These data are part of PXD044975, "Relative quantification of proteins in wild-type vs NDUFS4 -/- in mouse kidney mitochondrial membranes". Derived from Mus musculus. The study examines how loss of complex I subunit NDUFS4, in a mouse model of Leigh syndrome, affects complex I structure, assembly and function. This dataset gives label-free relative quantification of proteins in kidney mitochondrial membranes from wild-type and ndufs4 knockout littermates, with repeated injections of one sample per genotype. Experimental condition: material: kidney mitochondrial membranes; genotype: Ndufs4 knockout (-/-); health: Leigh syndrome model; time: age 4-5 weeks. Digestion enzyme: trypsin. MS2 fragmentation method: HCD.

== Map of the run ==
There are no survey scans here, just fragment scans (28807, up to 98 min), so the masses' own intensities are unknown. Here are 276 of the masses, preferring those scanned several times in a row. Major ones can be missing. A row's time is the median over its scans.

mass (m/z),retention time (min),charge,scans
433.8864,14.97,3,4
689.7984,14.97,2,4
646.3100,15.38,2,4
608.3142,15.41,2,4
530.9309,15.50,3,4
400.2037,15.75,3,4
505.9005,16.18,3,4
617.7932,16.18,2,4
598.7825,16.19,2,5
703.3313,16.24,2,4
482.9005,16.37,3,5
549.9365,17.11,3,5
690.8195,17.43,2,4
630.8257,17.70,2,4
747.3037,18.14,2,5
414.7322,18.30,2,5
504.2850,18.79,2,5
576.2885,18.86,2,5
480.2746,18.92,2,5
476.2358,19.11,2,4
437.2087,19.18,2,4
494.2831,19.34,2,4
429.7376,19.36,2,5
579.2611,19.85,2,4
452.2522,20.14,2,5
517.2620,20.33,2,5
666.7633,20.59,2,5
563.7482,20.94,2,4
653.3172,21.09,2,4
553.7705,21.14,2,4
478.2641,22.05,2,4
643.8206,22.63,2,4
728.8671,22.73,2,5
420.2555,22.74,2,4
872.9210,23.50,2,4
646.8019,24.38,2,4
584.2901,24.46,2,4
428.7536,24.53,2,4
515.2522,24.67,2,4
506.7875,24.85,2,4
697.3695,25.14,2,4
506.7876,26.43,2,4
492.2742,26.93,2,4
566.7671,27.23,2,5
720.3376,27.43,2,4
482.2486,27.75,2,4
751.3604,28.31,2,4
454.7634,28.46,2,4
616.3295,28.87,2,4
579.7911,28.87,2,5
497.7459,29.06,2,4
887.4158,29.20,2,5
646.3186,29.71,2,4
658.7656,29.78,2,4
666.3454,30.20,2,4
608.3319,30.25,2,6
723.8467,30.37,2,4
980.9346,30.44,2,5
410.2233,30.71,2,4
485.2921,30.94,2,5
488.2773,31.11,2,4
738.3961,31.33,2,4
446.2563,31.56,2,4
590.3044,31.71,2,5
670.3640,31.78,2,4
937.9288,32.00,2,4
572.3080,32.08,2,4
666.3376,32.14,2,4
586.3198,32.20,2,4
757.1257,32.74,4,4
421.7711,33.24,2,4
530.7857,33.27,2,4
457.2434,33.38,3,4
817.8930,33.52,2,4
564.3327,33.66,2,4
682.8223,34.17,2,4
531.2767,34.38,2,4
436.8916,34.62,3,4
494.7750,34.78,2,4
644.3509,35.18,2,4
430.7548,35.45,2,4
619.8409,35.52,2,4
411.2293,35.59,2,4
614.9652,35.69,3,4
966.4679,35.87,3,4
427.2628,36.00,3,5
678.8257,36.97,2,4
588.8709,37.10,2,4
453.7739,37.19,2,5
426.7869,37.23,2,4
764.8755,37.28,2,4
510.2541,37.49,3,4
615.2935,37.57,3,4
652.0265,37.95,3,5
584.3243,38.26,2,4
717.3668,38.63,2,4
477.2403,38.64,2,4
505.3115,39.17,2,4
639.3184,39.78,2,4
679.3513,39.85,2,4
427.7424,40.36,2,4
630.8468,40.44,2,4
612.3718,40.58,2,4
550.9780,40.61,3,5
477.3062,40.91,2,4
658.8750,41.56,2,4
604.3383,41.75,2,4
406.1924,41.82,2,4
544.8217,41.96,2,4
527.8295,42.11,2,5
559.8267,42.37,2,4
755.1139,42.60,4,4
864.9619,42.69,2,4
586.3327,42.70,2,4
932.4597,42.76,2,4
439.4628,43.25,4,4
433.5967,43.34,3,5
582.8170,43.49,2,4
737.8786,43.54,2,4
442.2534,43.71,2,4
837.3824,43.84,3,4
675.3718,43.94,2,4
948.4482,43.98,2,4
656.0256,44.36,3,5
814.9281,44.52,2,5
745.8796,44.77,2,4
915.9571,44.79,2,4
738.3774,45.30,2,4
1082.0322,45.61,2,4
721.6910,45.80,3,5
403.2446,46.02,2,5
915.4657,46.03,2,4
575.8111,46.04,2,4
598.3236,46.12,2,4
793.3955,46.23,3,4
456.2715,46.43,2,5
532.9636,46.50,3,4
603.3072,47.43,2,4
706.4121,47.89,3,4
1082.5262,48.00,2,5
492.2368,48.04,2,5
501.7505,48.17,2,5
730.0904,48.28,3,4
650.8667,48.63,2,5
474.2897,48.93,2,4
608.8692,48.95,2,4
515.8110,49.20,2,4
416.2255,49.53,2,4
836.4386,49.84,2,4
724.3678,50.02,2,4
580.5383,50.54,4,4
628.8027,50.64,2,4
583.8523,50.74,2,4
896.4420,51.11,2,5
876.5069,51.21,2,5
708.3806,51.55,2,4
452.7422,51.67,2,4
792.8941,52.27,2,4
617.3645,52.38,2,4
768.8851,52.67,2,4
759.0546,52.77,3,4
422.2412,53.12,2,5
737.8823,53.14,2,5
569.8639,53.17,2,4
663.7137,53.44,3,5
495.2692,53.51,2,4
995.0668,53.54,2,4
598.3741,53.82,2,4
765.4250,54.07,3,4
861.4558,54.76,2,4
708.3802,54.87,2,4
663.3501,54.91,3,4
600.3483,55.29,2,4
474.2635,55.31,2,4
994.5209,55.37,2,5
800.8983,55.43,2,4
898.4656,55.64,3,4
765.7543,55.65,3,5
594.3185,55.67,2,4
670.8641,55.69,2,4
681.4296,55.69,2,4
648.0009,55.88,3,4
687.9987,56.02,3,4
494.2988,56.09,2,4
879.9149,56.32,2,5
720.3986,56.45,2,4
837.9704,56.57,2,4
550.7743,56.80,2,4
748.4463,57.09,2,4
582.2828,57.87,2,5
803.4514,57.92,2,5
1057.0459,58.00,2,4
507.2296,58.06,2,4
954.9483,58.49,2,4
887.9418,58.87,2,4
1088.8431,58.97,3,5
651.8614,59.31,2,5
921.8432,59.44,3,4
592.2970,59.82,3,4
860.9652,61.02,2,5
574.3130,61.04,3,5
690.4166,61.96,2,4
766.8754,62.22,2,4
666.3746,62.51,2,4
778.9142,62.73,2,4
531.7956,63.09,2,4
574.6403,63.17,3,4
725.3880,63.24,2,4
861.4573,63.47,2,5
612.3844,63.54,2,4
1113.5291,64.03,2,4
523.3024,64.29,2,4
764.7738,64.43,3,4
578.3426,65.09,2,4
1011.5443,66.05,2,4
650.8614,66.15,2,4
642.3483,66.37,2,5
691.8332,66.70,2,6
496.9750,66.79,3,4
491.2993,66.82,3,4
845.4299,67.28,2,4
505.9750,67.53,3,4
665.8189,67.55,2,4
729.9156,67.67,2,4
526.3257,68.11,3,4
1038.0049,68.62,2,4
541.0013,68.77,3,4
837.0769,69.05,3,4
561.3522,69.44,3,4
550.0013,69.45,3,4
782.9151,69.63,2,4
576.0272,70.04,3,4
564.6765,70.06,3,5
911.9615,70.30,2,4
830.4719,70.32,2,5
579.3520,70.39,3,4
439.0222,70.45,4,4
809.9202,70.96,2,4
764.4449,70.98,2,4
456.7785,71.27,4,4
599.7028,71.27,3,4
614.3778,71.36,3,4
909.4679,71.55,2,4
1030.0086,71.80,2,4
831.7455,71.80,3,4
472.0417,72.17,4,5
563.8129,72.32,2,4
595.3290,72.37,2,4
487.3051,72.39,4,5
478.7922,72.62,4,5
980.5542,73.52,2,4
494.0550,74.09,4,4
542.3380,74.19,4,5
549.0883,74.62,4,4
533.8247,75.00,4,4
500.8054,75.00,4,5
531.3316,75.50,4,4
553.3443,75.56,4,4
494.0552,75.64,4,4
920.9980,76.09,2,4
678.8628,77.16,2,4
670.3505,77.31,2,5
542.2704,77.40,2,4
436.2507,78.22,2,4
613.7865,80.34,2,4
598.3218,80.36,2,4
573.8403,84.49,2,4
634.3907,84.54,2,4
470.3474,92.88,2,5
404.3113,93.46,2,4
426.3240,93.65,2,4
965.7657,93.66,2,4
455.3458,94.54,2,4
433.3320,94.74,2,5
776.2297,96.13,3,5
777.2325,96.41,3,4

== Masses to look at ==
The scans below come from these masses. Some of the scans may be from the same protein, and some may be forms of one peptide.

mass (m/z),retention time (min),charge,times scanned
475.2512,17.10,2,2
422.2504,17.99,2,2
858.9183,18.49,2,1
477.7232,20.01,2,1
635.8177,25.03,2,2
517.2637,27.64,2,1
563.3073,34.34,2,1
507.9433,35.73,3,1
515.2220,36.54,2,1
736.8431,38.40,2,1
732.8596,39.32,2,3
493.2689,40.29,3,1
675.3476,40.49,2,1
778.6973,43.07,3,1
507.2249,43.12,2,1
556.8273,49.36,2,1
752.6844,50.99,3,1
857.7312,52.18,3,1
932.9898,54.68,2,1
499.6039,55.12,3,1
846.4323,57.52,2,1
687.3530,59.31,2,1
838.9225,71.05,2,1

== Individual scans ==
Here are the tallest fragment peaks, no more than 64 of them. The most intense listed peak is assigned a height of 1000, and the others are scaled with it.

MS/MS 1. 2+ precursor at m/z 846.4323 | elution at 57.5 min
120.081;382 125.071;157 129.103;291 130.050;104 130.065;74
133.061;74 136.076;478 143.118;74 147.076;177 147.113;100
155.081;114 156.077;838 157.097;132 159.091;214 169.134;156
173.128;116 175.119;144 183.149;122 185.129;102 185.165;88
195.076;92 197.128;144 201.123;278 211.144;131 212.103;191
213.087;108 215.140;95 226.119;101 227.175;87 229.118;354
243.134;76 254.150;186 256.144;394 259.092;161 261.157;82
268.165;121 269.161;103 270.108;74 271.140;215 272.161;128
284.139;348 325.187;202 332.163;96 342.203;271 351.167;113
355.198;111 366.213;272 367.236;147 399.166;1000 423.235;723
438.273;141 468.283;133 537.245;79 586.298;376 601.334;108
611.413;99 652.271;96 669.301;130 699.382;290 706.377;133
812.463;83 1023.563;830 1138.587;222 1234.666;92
Peaks accounted for:
  156.077 y1
  269.161 y2
  366.213 y3
  423.235 y4
  586.298 y5
  699.382 y6
  812.463 y7
  1023.563 y9
  1138.587 y10
  157.097 b2
  271.140 b3
  669.301 b6
  351.167 b4-NH3
  537.245 b5-NH3
  652.271 b6-NH3
  129.103 a2
  155.081 int(GP)
  183.149 int(PL-CO)
  211.144 int(PL)
  212.103 int(NP)
  213.087 int(DP)
  227.175 int(IL)
  256.144 int(PW-CO)
  268.165 int(GPL)
  284.139 int(PW)
  325.187 int(PNI)
  399.166 int(PWD)
  438.273 int(PNIL)
  601.334 int(PNILY)
  136.076 imm Y
  159.091 imm W
Leading candidate: VGNPWDPNILYGPLH
Posterior probability: 99%
Alternative assignments: none
Source protein: Alpha-aminoadipic semialdehyde dehydrogenase (Aldh7a1, Q9DBF1)

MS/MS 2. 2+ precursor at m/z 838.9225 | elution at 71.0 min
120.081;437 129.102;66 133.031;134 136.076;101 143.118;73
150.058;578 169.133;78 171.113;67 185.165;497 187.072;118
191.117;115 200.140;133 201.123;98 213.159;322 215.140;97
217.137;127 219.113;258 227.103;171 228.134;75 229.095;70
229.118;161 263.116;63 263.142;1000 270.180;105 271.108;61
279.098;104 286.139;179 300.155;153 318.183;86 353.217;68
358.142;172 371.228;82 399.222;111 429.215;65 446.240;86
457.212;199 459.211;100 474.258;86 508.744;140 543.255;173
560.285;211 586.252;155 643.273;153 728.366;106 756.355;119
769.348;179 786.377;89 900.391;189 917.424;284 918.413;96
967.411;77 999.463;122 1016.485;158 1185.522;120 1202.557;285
Peaks accounted for:
  150.058 y1
  263.142 y2
  219.113 b2
  446.240 b4
  560.285 b5
  786.377 b7
  917.424 b8
  1016.485 b9
  1202.557 b11
  429.215 b4-NH3
  543.255 b5-NH3
  769.348 b7-NH3
  900.391 b8-NH3
  999.463 b9-NH3
  1185.522 b11-NH3
  191.117 a2
  143.118 int(GL-CO)
  171.113 int(GL)
  185.165 int(LV-CO)
  187.072 int(EG)
  200.140 int(LN-CO)
  201.123 int(VE-CO)
  213.159 int(LV)
  227.103 int(PE)
  228.134 int(LN)
  229.095 int(NN)
  229.118 int(VE)
  270.180 int(GLV)
  286.139 int(VEG)
  300.155 int(EGL)
  358.142 int(PEM)
  399.222 int(VEGL)
  457.212 int(PEMV)
  586.252 int(PEMVE)
  643.273 int(PEMVEG)
  120.081 imm F
Leading candidate: FALNNPEMVEGLVLM
Posterior probability: 99%
Alternative assignments: none
Source protein: Protein NDRG1 (Ndrg1, Q62433)

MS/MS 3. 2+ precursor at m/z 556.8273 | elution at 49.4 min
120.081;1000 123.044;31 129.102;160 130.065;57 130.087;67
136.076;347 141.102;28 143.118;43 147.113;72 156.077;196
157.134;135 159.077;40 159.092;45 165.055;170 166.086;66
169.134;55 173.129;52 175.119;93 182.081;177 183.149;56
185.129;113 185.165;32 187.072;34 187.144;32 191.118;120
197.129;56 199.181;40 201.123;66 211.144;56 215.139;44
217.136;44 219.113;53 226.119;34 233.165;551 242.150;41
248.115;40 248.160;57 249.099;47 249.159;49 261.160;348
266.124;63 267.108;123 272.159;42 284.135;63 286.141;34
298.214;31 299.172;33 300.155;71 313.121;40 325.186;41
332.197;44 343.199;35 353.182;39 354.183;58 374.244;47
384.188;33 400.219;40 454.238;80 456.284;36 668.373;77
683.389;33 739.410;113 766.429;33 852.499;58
Peaks accounted for:
  156.077 y1
  284.135 y2
  454.238 y4
  668.373 y6
  739.410 y7
  852.499 y8
  261.160 b2
  374.244 b3
  266.124 y2-H2O
  267.108 y2-NH3
  233.165 a2
  157.134 int(IA-CO)
  159.077 int(TG)
  185.129 int(IA)
  187.144 int(LT-CO)
  197.129 int(LT-H2O)
  215.139 int(LT)
  242.150 int(LQ)
  272.159 int(LTG)
  298.214 int(IAL)
  299.172 int(GLQ)
  332.197 int(FIA)
  343.199 int(ALTG)
  400.219 int(TGLQ)
  120.081 imm F
Leading candidate: LFIALTGLQH
Posterior probability: 99%
Alternative assignments: none
Source protein: Complex I assembly factor ACAD9, mitochondrial (Acad9, Q8JZN5)

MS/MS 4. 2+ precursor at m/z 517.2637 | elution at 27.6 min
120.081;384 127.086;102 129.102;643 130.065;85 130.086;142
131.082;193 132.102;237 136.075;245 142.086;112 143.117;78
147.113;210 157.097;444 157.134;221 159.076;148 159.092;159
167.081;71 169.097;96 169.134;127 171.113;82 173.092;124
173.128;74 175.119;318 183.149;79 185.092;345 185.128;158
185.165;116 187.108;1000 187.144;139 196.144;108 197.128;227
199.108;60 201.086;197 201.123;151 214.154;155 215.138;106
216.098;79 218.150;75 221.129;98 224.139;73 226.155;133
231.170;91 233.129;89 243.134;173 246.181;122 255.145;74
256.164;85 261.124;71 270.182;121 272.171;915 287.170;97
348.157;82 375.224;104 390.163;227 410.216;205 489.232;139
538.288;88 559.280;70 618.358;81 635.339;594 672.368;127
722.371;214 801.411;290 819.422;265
Peaks accounted for:
  147.113 y1
  246.181 y2
  375.224 y3
  538.288 y4
  635.339 y5
  722.371 y6
  819.422 y7
  410.216 y7++
  129.102 y1-H2O
  130.086 y1-NH3
  801.411 y7-H2O
  187.108 a2
  348.157 int(SPY)
  390.163 int(PYE)
  489.232 int(PYEV)
  136.075 imm Y
Leading candidate: DVPSPYEVK
Posterior probability: 99%
Alternative assignments: none
Source protein: Protein disulfide-isomerase A3 (Pdia3, P27773)

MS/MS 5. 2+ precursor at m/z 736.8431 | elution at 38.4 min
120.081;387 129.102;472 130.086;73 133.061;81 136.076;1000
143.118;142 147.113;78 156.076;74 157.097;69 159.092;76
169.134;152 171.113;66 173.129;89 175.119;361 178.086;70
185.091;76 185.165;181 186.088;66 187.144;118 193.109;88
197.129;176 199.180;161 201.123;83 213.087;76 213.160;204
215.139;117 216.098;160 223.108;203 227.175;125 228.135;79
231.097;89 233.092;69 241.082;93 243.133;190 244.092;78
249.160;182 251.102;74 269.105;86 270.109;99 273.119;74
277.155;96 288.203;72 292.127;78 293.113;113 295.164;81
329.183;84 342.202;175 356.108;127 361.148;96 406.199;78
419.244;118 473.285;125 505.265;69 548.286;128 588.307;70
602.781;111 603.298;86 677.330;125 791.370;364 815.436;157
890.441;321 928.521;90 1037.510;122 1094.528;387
Peaks accounted for:
  175.119 y1
  288.203 y2
  419.244 y3
  548.286 y4
  677.330 y5
  791.370 y6
  890.441 y7
  1037.510 y8
  1094.528 y9
  251.102 b2
  233.092 b2-H2O
  361.148 b3-H2O
  223.108 a2
  186.088 int(QG)
  216.098 int(SQ)
  244.092 int(NE)
  273.119 int(SQG)
  120.081 imm F
  136.076 imm Y
Leading candidate: YSQGFVNEEMIR
Posterior probability: 99%
Alternative assignments: none
Source protein: NADH-cytochrome b5 reductase 3 (Cyb5r3, Q9DCN2)

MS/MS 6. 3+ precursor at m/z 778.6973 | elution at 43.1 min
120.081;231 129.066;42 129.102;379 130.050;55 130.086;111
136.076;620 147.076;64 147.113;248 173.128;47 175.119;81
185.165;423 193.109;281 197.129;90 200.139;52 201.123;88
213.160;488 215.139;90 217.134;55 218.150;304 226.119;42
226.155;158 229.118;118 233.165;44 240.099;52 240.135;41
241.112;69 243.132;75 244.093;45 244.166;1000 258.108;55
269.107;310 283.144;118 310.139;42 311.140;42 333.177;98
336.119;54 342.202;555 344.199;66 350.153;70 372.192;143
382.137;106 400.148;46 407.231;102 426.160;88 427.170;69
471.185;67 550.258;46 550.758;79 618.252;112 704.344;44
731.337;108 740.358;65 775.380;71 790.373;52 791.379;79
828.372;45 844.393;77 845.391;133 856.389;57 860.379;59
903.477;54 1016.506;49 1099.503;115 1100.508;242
Peaks accounted for:
  147.113 y1
  218.150 y2
  333.177 y3
  704.344 y6
  775.380 y7
  903.477 y8
  269.107 b2
  400.148 b3
  471.185 b4
  618.252 b5
  731.337 b6
  860.379 b7
  129.102 y1-H2O
  130.086 y1-NH3
  200.139 y2-H2O
  201.123 y2-NH3
  382.137 b3-H2O
  241.112 a2
  350.153 int(MAF)
  120.081 imm F
Leading candidate: HMMAFIEQEANEKAEEIDAK
Posterior probability: 99%
Alternative assignments: none
Source protein: V-type proton ATPase subunit E 1 (Atp6v1e1, P50518) (or a close relative)

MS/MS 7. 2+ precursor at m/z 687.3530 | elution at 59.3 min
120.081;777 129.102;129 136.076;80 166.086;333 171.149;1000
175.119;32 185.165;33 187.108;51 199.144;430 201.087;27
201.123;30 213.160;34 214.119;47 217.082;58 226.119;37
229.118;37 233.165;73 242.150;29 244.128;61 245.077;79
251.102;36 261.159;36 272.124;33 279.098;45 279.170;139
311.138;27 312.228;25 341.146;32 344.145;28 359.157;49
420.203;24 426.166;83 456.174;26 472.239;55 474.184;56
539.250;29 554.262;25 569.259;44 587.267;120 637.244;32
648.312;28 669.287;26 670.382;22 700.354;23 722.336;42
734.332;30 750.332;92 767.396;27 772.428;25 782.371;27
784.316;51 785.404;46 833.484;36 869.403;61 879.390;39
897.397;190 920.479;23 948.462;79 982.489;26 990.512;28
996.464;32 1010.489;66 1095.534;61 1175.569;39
Peaks accounted for:
  166.086 y1
  279.170 y2
  1175.569 y9
  199.144 b2
  312.228 b3
  670.382 b6
  785.404 b7
  948.462 b8
  1095.534 b9
  261.159 y2-H2O
  767.396 b7-H2O
  171.149 a2
  920.479 a8
  185.165 int(VL-CO)
  201.123 int(LD-CO)
  213.160 int(VL)
  229.118 int(LD)
  244.128 int(DK)
  251.102 int(DY-CO)
  279.098 int(DY)
  311.138 int(YF)
  344.145 int(LDD)
  359.157 int(DDK)
  426.166 int(DYF)
  472.239 int(LDDK)
  474.184 int(DDKD)
  539.250 int(DYFL)
  554.262 int(KDYF)
  120.081 imm F
  136.076 imm Y
Leading candidate: VVLDDKDYFLF
Posterior probability: 99%
Alternative assignments: none
Source protein: 10 kDa heat shock protein, mitochondrial (Hspe1, Q64433)

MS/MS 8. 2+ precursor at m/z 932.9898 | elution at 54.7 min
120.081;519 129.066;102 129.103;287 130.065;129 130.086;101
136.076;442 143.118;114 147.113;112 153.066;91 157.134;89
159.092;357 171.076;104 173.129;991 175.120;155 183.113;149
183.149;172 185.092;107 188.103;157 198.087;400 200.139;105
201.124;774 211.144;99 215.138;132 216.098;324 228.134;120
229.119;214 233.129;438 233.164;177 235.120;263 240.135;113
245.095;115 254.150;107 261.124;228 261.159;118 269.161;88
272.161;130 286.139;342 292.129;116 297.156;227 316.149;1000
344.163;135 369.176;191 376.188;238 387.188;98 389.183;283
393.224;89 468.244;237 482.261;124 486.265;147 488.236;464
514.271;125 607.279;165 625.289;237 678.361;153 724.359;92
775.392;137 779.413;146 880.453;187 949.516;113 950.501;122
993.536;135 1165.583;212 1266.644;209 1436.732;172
Peaks accounted for:
  488.236 y5
  625.289 y6
  724.359 y7
  880.453 y9
  993.536 y10
  1165.583 y12
  1266.644 y13
  1436.732 y15
  201.124 b2
  316.149 b3
  486.265 b5
  286.139 y3-H2O
  607.279 y6-H2O
  183.113 b2-H2O
  468.244 b5-H2O
  173.129 a2
  254.150 int(GLT-H2O)
  272.161 int(GLT)
  387.188 int(LTGD)
  393.224 int(GVVH)
Leading candidate: TVDLGLTGDLGVVHPSLGD
Posterior probability: 99%
Alternative assignments: none
Source protein: Complex I assembly factor ACAD9, mitochondrial (Acad9, Q8JZN5)

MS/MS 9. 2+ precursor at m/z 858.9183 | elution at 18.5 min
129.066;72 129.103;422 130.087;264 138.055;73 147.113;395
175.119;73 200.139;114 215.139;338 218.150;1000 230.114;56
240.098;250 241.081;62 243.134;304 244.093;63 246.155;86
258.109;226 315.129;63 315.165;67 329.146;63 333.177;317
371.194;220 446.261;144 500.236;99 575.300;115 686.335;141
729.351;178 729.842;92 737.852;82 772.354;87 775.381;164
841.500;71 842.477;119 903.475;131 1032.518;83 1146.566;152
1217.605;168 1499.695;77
Relative to scan 6, this peptide measures about 617.25 Da lighter. The peaks in common include scan 6's y1, y2, y3, y7 and y8. Shifted by that mass: scan 6's b7 to 243.134 (b2 here).
Peaks accounted for:
  147.113 y1
  218.150 y2
  333.177 y3
  446.261 y4
  575.300 y5
  775.381 y7
  903.475 y8
  1032.518 y9
  1146.566 y10
  1217.605 y11
  737.852 y13++
  243.134 b2
  371.194 b3
  500.236 b4
  1499.695 b13
  129.103 y1-H2O
  130.087 y1-NH3
  200.139 y2-H2O
  315.165 y3-H2O
  686.335 y6-H2O
  729.351 y13-NH3++
  215.139 a2
  230.114 int(EQ-CO)
  240.098 int(EQ-H2O)
  244.093 int(NE)
  258.109 int(EQ)
  315.129 int(EAN)
  329.146 int(QEA)
Leading candidate: IEQEANEKAEEIDAK
Posterior probability: 99%
Alternative assignments: none
Source protein: V-type proton ATPase subunit E 1 (Atp6v1e1, P50518) (or a close relative)

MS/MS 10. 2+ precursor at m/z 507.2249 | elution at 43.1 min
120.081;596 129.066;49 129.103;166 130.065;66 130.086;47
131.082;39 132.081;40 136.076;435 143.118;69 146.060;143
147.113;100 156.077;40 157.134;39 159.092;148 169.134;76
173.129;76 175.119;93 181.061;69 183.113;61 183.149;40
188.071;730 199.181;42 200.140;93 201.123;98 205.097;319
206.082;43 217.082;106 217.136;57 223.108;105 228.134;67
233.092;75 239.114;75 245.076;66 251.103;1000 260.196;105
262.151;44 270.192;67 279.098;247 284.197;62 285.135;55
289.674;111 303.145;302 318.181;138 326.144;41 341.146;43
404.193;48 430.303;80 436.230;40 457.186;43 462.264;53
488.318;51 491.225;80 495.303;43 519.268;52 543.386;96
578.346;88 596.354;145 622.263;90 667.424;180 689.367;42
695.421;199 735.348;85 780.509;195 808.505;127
Peaks accounted for:
  303.145 y2
  404.193 y3
  491.225 y4
  622.263 y5
  735.348 y6
  279.098 b2
  285.135 y2-H2O
  251.103 a2
  326.144 int(STH)
  457.186 int(MSTH)
  120.081 imm F
  136.076 imm Y
Leading candidate: DYLMSTHF
Posterior probability: 85%
Alternative assignments: none
Source protein: Mitochondrial pyruvate carrier 1 (Mpc1, P63030)

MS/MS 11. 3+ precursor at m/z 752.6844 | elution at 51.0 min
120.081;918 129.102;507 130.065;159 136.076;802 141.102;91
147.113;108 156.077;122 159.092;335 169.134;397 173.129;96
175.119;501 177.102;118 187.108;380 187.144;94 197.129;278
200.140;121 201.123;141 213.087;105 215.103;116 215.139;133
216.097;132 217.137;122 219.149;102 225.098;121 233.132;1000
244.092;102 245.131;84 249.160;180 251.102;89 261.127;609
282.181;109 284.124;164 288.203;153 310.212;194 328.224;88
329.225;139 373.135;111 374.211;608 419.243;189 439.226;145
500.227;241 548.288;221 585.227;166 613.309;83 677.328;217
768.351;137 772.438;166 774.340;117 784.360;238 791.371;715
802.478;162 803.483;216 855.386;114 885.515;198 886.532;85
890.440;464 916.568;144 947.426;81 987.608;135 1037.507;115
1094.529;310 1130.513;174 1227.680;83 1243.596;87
Against scan 5, the neutral mass is about 783.36 Da heavier. Recurring here: that scan's y2, y3, y4, y5, y6, y7, y8 and y9.
Peaks accounted for:
  175.119 y1
  288.203 y2
  419.243 y3
  548.288 y4
  677.328 y5
  791.371 y6
  890.440 y7
  1037.507 y8
  1094.529 y9
  200.140 b2
  784.360 b7
  947.426 b8
  774.340 y6-NH3
  284.124 int(APD)
  373.135 int(NEE)
  585.227 int(PDAWD)
  120.081 imm F
  136.076 imm Y
  159.092 imm W
Leading candidate: KAPDAWDYSQGFVNEEMIR
Posterior probability: 99%
Alternative assignments: none
Source protein: NADH-cytochrome b5 reductase 3 (Cyb5r3, Q9DCN2)

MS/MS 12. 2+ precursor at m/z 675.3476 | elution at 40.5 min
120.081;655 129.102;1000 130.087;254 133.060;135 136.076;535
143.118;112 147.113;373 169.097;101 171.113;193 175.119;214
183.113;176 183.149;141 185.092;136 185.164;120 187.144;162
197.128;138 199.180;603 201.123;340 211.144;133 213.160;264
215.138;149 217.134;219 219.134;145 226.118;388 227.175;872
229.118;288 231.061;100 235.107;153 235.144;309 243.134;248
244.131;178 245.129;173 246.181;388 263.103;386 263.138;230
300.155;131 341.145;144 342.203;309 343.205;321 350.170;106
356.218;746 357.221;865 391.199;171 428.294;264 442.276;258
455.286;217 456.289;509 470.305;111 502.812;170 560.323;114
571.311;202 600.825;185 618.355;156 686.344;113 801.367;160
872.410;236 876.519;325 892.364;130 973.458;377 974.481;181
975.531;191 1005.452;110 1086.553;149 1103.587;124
Peaks accounted for:
  147.113 y1
  246.181 y2
  876.519 y8
  502.812 y9++
  560.323 y10++
  231.061 b2
  892.364 b8
  1005.452 b9
  129.102 y1-H2O
  130.087 y1-NH3
  120.081 imm F
Leading candidate: DDDKGFVDLVVK
Posterior probability: 85%
Alternative assignments: none
Source protein: NADH-cytochrome b5 reductase 3 (Cyb5r3, Q9DCN2)

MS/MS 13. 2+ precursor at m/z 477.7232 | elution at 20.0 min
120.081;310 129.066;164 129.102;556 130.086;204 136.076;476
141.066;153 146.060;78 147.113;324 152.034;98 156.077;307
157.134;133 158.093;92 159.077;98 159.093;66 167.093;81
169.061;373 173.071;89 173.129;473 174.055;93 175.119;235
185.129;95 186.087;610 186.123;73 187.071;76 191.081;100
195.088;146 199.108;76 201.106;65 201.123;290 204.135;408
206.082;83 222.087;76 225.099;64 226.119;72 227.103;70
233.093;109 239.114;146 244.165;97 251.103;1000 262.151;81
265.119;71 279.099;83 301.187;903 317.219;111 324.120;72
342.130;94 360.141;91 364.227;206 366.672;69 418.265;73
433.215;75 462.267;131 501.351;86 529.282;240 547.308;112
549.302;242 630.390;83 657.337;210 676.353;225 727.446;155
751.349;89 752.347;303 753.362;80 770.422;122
Peaks accounted for:
  147.113 y1
  204.135 y2
  317.219 y3
  418.265 y4
  547.308 y5
  676.353 y6
  279.099 b2
  129.102 y1-H2O
  130.086 y1-NH3
  186.123 y2-H2O
  201.123 y4-NH3++
  251.103 a2
  342.130 int(EET-H2O)
  360.141 int(EET)
  136.076 imm Y
Leading candidate: DYEETIGK
Posterior probability: 99%
Alternative assignments: none
Source protein: Alpha-aminoadipic semialdehyde dehydrogenase (Aldh7a1, Q9DBF1)

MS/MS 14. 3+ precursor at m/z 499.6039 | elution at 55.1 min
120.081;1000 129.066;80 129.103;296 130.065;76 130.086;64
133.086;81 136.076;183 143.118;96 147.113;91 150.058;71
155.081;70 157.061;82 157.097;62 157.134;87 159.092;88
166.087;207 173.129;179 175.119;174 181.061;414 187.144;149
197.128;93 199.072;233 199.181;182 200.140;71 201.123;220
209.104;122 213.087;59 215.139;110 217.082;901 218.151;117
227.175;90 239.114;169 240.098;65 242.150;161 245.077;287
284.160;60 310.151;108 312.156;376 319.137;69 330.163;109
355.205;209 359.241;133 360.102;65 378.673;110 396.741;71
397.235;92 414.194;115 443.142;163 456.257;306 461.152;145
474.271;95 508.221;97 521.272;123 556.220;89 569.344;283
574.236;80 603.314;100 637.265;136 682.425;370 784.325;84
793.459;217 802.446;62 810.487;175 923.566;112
Peaks accounted for:
  147.113 y1
  218.151 y2
  355.205 y3
  456.257 y4
  569.344 y5
  682.425 y6
  810.487 y7
  923.566 y8
  245.077 b2
  360.102 b3
  461.152 b4
  574.236 b5
  129.103 y1-H2O
  130.086 y1-NH3
  200.140 y2-H2O
  201.123 y2-NH3
  793.459 y7-NH3
  396.741 y7-H2O++
  397.235 y7-NH3++
  443.142 b4-H2O
  556.220 b5-H2O
  217.082 a2
  310.151 int(THA)
Leading candidate: DEDTLIQLLTHAK
Posterior probability: 99%
Alternative assignments: none
Source protein: Peptidyl-tRNA hydrolase 2, mitochondrial (Ptrh2, Q8R2Y8)

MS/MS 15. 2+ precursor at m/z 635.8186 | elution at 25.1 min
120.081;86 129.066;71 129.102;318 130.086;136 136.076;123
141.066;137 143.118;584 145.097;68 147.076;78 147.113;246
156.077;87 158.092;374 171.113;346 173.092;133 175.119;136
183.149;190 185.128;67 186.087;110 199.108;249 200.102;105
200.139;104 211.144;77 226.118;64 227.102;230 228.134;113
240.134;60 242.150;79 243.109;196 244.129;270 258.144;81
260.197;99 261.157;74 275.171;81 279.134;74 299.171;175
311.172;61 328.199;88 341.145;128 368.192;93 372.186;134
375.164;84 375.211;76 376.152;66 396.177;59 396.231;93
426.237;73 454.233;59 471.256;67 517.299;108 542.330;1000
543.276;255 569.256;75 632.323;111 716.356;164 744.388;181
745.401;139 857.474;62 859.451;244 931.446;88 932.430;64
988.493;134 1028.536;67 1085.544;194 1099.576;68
Peaks accounted for:
  147.113 y1
  260.197 y2
  517.299 y4
  632.323 y5
  745.401 y6
  859.451 y7
  988.493 y8
  1085.544 y9
  543.276 y9++
  186.087 b2
  129.102 y1-H2O
  130.086 y1-NH3
  158.092 a2
  341.145 int(PEN)
  569.256 int(PENLD)
Leading candidate: NAPENLDEQIK
Posterior probability: 99%
Alternative assignments: none
Source protein: Complex I assembly factor ACAD9, mitochondrial (Acad9, Q8JZN5)

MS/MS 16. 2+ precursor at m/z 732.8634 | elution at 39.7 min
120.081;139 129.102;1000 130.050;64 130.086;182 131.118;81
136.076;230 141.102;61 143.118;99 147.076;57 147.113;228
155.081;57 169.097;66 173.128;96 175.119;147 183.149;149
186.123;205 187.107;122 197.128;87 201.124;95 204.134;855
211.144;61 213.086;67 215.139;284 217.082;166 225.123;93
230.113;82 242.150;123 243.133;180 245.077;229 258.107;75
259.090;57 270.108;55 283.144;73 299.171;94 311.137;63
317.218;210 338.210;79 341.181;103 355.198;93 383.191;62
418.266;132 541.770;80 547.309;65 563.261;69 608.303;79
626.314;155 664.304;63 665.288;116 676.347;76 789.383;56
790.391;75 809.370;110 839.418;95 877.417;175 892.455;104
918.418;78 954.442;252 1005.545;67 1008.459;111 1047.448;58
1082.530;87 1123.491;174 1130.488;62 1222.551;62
Relative to scan 13, the neutral mass is about 510.28 Da heavier. The peaks in common include scan 13's y1, y2, y3, y4, y5 and y6. Moved by the same mass: that scan's b2 to 789.383 (b7 here).
Peaks accounted for:
  147.113 y1
  204.134 y2
  317.218 y3
  418.266 y4
  547.309 y5
  676.347 y6
  839.418 y7
  954.442 y8
  1082.530 y9
  541.770 y9++
  270.108 b3
  383.191 b4
  626.314 b6
  789.383 b7
  918.418 b8
  1047.448 b9
  129.102 y1-H2O
  130.086 y1-NH3
  186.123 y2-H2O
  187.107 y2-NH3
  608.303 b6-H2O
  1130.488 b10-H2O
  155.081 a2
  355.198 a4
  136.076 imm Y
Leading candidate: [Gln->pyro-Glu]-QASLKDYEETIGK
Posterior probability: 99%
Alternative assignments: none
Source protein: Alpha-aminoadipic semialdehyde dehydrogenase (Aldh7a1, Q9DBF1)

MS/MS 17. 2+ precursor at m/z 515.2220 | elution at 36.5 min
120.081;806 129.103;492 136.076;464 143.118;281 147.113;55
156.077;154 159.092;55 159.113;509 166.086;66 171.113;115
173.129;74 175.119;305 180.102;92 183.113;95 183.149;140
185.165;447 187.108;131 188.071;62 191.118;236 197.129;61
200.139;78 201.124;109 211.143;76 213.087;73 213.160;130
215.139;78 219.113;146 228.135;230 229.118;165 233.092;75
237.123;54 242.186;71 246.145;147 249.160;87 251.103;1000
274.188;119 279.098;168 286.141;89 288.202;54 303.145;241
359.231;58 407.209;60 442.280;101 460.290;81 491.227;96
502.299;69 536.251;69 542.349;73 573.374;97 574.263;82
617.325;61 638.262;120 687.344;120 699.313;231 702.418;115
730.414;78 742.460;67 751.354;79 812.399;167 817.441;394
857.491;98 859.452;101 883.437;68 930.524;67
Against scan 10, this peptide measures about 15.99 Da heavier. Recurring here: scan 10's b2, y2 and y4. Moved by the same mass: scan 10's y5 to 638.262, y6 to 751.354.
Peaks accounted for:
  166.086 y1
  303.145 y2
  491.227 y4
  638.262 y5
  751.354 y6
  279.098 b2
  574.263 y5-CH4SO
  687.344 y6-CH4SO
  251.103 a2
  120.081 imm F
  136.076 imm Y
Leading candidate: DYLM[Oxidation]STHF
Posterior probability: 70%
Alternative assignments: none
Source protein: Mitochondrial pyruvate carrier 1 (Mpc1, P63030), if the peptide is right

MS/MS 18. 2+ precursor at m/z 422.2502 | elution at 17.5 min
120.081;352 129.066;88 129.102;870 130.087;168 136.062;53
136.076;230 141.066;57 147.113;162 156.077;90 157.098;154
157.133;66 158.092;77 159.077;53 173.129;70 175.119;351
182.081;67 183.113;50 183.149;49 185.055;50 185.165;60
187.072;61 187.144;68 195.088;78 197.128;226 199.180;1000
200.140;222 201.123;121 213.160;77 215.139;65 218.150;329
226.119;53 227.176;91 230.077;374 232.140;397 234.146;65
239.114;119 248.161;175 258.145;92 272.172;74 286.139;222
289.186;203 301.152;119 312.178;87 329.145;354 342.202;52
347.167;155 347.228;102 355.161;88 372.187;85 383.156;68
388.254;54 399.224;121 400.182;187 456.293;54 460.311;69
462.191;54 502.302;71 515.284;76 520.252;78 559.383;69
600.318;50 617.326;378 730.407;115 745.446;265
Peaks accounted for:
  147.113 y1
  218.150 y2
  502.302 y5
  617.326 y6
  730.407 y7
  227.176 b2
  342.202 b3
  399.224 b4
  129.102 y1-H2O
  130.087 y1-NH3
  200.140 y2-H2O
  201.123 y2-NH3
  199.180 a2
  286.139 int(LDG)
  400.182 int(DGQV)
Leading candidate: LLDGQVAK
Posterior probability: 99%
Alternative assignments: none
Source protein: PDZ domain-containing protein 7 (Pdzd7, E9Q9W7)

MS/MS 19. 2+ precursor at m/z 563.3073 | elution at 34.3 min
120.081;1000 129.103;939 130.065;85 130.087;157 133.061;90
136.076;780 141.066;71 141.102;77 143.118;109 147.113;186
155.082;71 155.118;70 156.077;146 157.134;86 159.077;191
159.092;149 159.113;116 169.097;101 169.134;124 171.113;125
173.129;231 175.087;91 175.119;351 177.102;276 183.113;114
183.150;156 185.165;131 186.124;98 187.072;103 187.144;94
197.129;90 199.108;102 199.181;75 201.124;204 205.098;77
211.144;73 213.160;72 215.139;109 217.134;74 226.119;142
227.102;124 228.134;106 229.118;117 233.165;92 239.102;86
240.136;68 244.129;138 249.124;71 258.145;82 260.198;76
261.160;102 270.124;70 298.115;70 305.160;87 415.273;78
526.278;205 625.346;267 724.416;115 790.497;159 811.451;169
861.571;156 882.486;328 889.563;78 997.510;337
Peaks accounted for:
  175.119 y1
  526.278 y4
  625.346 y5
  724.416 y6
  811.451 y7
  882.486 y8
  997.510 y9
  244.129 b2
  305.160 y2-NH3
  226.119 b2-H2O
  227.102 b2-NH3
  240.136 int(ASV-H2O)
  258.145 int(ASV)
  120.081 imm F
Leading candidate: KDASVVGFFR
Posterior probability: 99%
Alternative assignments: none
Source protein: Protein disulfide-isomerase A3 (Pdia3, P27773)

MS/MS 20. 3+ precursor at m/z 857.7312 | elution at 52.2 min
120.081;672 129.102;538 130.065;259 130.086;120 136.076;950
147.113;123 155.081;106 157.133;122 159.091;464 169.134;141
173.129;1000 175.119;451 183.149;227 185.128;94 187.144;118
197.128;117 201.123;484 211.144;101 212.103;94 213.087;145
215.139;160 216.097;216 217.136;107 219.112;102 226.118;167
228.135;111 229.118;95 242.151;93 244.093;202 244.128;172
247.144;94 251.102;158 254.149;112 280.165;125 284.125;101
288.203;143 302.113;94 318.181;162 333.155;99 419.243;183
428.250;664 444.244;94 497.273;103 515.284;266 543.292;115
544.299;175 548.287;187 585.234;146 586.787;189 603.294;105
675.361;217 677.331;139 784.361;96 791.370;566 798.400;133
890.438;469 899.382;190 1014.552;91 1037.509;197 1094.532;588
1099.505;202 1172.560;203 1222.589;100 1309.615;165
Relative to scan 11, this peptide measures about 315.14 Da heavier. Shared peaks include that scan's y2, y3, y4, y5, y6, y7, y8 and y9. Moved by the same mass: that scan's b2 to 515.284 (b5 here), b7 to 1099.505 (b10 here).
Peaks accounted for:
  175.119 y1
  288.203 y2
  419.243 y3
  548.287 y4
  677.331 y5
  791.370 y6
  890.438 y7
  1037.509 y8
  1094.532 y9
  1222.589 y10
  1309.615 y11
  201.123 b2
  444.244 b4
  515.284 b5
  798.400 b8
  1099.505 b10
  497.273 b5-H2O
  173.129 a2
  213.087 int(PD)
  216.097 int(SQ)
  244.093 int(NE)
  244.128 int(DK)
  247.144 int(FV)
  251.102 int(YS)
  284.125 int(APD)
  302.113 int(WD)
  333.155 int(QGF)
  585.234 int(PDAWD)
  120.081 imm F
  136.076 imm Y
  159.091 imm W
Leading candidate: TVDKAPDAWDYSQGFVNEEMIR
Posterior probability: 99%
Alternative assignments: none
Source protein: NADH-cytochrome b5 reductase 3 (Cyb5r3, Q9DCN2)

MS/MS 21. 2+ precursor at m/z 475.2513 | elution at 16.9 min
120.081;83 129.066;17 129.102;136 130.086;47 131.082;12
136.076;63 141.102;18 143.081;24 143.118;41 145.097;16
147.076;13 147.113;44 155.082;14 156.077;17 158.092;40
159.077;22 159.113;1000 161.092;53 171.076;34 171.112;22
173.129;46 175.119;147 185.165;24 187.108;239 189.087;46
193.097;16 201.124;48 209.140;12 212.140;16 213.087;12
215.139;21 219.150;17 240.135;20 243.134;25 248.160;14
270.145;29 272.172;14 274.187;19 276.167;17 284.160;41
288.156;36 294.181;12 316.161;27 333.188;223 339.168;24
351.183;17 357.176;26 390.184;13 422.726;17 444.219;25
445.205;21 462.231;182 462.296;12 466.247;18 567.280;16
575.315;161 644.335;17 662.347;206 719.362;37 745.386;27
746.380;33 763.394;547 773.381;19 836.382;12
Peaks accounted for:
  175.119 y1
  276.167 y2
  333.188 y3
  462.231 y4
  575.315 y5
  662.347 y6
  763.394 y7
  187.108 b2
  288.156 b3
  158.092 y1-NH3
  316.161 y3-NH3
  444.219 y4-H2O
  445.205 y4-NH3
  644.335 y6-H2O
  745.386 y7-H2O
  422.726 y8-H2O++
  270.145 b3-H2O
  357.176 b4-H2O
  159.113 a2
  466.247 precursor-H2O++
  131.082 int(GT-CO)
  159.077 int(GT)
  161.092 int(TS-CO)
  171.076 int(TS-H2O)
  173.129 int(VT-CO)
  189.087 int(TS)
  201.124 int(VT)
  215.139 int(LE-CO)
  243.134 int(LE)
Leading candidate: SVTSLEGTR
Posterior probability: 99%
Alternative assignments: none
Source protein: Protein NDRG1 (Ndrg1, Q62433)

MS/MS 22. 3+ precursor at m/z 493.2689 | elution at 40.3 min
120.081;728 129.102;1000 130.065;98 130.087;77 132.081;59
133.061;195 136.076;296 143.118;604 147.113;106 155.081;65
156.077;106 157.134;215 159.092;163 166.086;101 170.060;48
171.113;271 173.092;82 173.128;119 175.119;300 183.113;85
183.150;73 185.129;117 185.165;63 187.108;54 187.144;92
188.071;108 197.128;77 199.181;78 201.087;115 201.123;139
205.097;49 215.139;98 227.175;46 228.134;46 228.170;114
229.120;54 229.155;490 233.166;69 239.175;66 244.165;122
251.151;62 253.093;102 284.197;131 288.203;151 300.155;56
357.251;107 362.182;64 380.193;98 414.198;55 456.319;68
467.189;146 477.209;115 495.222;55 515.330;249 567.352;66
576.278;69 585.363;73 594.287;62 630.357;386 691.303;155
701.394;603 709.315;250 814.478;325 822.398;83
Peaks accounted for:
  229.155 y2
  357.251 y3
  456.319 y4
  585.363 y5
  380.193 b3
  495.222 b4
  594.287 b5
  709.315 b6
  822.398 b7
  567.352 y5-H2O
  362.182 b3-H2O
  477.209 b4-H2O
  576.278 b5-H2O
  691.303 b6-H2O
  215.139 a2
Leading candidate: ELHDVDLAEVKPL
Posterior probability: 99%
Alternative assignments: none
Source protein: Protein NDRG1 (Ndrg1, Q62433)

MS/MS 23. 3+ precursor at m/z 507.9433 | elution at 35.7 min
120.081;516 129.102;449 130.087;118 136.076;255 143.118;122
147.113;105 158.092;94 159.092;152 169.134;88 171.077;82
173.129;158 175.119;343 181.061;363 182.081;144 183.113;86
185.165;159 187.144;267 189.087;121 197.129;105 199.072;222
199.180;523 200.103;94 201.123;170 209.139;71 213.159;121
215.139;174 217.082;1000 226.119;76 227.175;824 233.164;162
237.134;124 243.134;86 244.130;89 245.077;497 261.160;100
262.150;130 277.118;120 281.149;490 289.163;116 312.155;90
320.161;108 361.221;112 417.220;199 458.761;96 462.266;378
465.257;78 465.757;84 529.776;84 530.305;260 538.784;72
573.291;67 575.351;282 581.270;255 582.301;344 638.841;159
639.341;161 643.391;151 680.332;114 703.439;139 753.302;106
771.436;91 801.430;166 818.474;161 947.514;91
Peaks accounted for:
  175.119 y1
  289.163 y3
  417.220 y4
  530.305 y5
  643.391 y6
  237.134 b2
  581.270 b5
  680.332 b6
  158.092 y1-NH3
  209.139 a2
Leading candidate: HVTNEVAQLIQGGR
Posterior probability: 90%
Alternative assignments: none
Source protein: Mitochondrial pyruvate carrier 1 (Mpc1, P63030)

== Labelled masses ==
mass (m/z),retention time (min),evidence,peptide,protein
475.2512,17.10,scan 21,SVTSLEGTR,Ndrg1
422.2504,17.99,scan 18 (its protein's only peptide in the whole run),LLDGQVAK,Pdzd7 (rests on one peptide)
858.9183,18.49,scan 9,IEQEANEKAEEIDAK,Atp6v1e1 (or a close relative)
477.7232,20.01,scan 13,DYEETIGK,Aldh7a1
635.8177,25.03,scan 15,NAPENLDEQIK,Acad9
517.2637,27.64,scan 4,DVPSPYEVK,Pdia3
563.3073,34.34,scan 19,KDASVVGFFR,Pdia3
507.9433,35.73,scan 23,HVTNEVAQLIQGGR,Mpc1
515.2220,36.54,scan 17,DYLM[Oxidation]STHF (uncertain),"Mpc1, if the peptide is right"
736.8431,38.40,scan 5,YSQGFVNEEMIR,Cyb5r3
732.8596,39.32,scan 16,[Gln->pyro-Glu]-QASLKDYEETIGK,Aldh7a1
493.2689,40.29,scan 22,ELHDVDLAEVKPL,Ndrg1
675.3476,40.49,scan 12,DDDKGFVDLVVK,Cyb5r3
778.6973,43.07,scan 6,HMMAFIEQEANEKAEEIDAK,Atp6v1e1 (or a close relative)
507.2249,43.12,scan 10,DYLMSTHF,Mpc1
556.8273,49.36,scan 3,LFIALTGLQH,Acad9
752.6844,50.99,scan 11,KAPDAWDYSQGFVNEEMIR,Cyb5r3
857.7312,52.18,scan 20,TVDKAPDAWDYSQGFVNEEMIR,Cyb5r3
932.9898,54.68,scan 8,TVDLGLTGDLGVVHPSLGD,Acad9
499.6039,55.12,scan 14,DEDTLIQLLTHAK,Ptrh2
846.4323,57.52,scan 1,VGNPWDPNILYGPLH,Aldh7a1
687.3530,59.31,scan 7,VVLDDKDYFLF,Hspe1
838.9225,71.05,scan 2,FALNNPEMVEGLVLM,Ndrg1

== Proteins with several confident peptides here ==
- Scans 1, 13 and 16: 3 peptides of Alpha-aminoadipic semialdehyde dehydrogenase (Aldh7a1, Q9DBF1). These scans cover residues 82-94 and 359-373 of its 539 residues.
- Scans 2, 21 and 22: 3 peptides of Protein NDRG1 (Ndrg1, Q62433). These scans cover residues 4-16, 149-163 and 333-341 of its 394 residues.
- Scans 3, 8 and 15: 3 peptides of Complex I assembly factor ACAD9, mitochondrial (Acad9, Q8JZN5). These scans cover residues 438-447, 482-500 and 593-603 of its 625 residues.
- Scans 4 and 19: 2 peptides of Protein disulfide-isomerase A3 (Pdia3, P27773). These scans cover residues 152-161 and 440-448 of its 505 residues.
- Scans 5, 11, 12 and 20: 4 peptides of NADH-cytochrome b5 reductase 3 (Cyb5r3, Q9DCN2). These scans cover residues 100-111 and 238-259 of its 301 residues.
- Scans 6 and 9: 2 peptides of V-type proton ATPase subunit E 1 (Atp6v1e1, P50518). These scans cover residues 14-33 of its 226 residues. Each could also come from a close relative.
- Scans 10 and 23: 2 peptides of Mitochondrial pyruvate carrier 1 (Mpc1, P63030). These scans cover residues 20-27 and 84-97 of its 109 residues. Scan 17 may belong here too.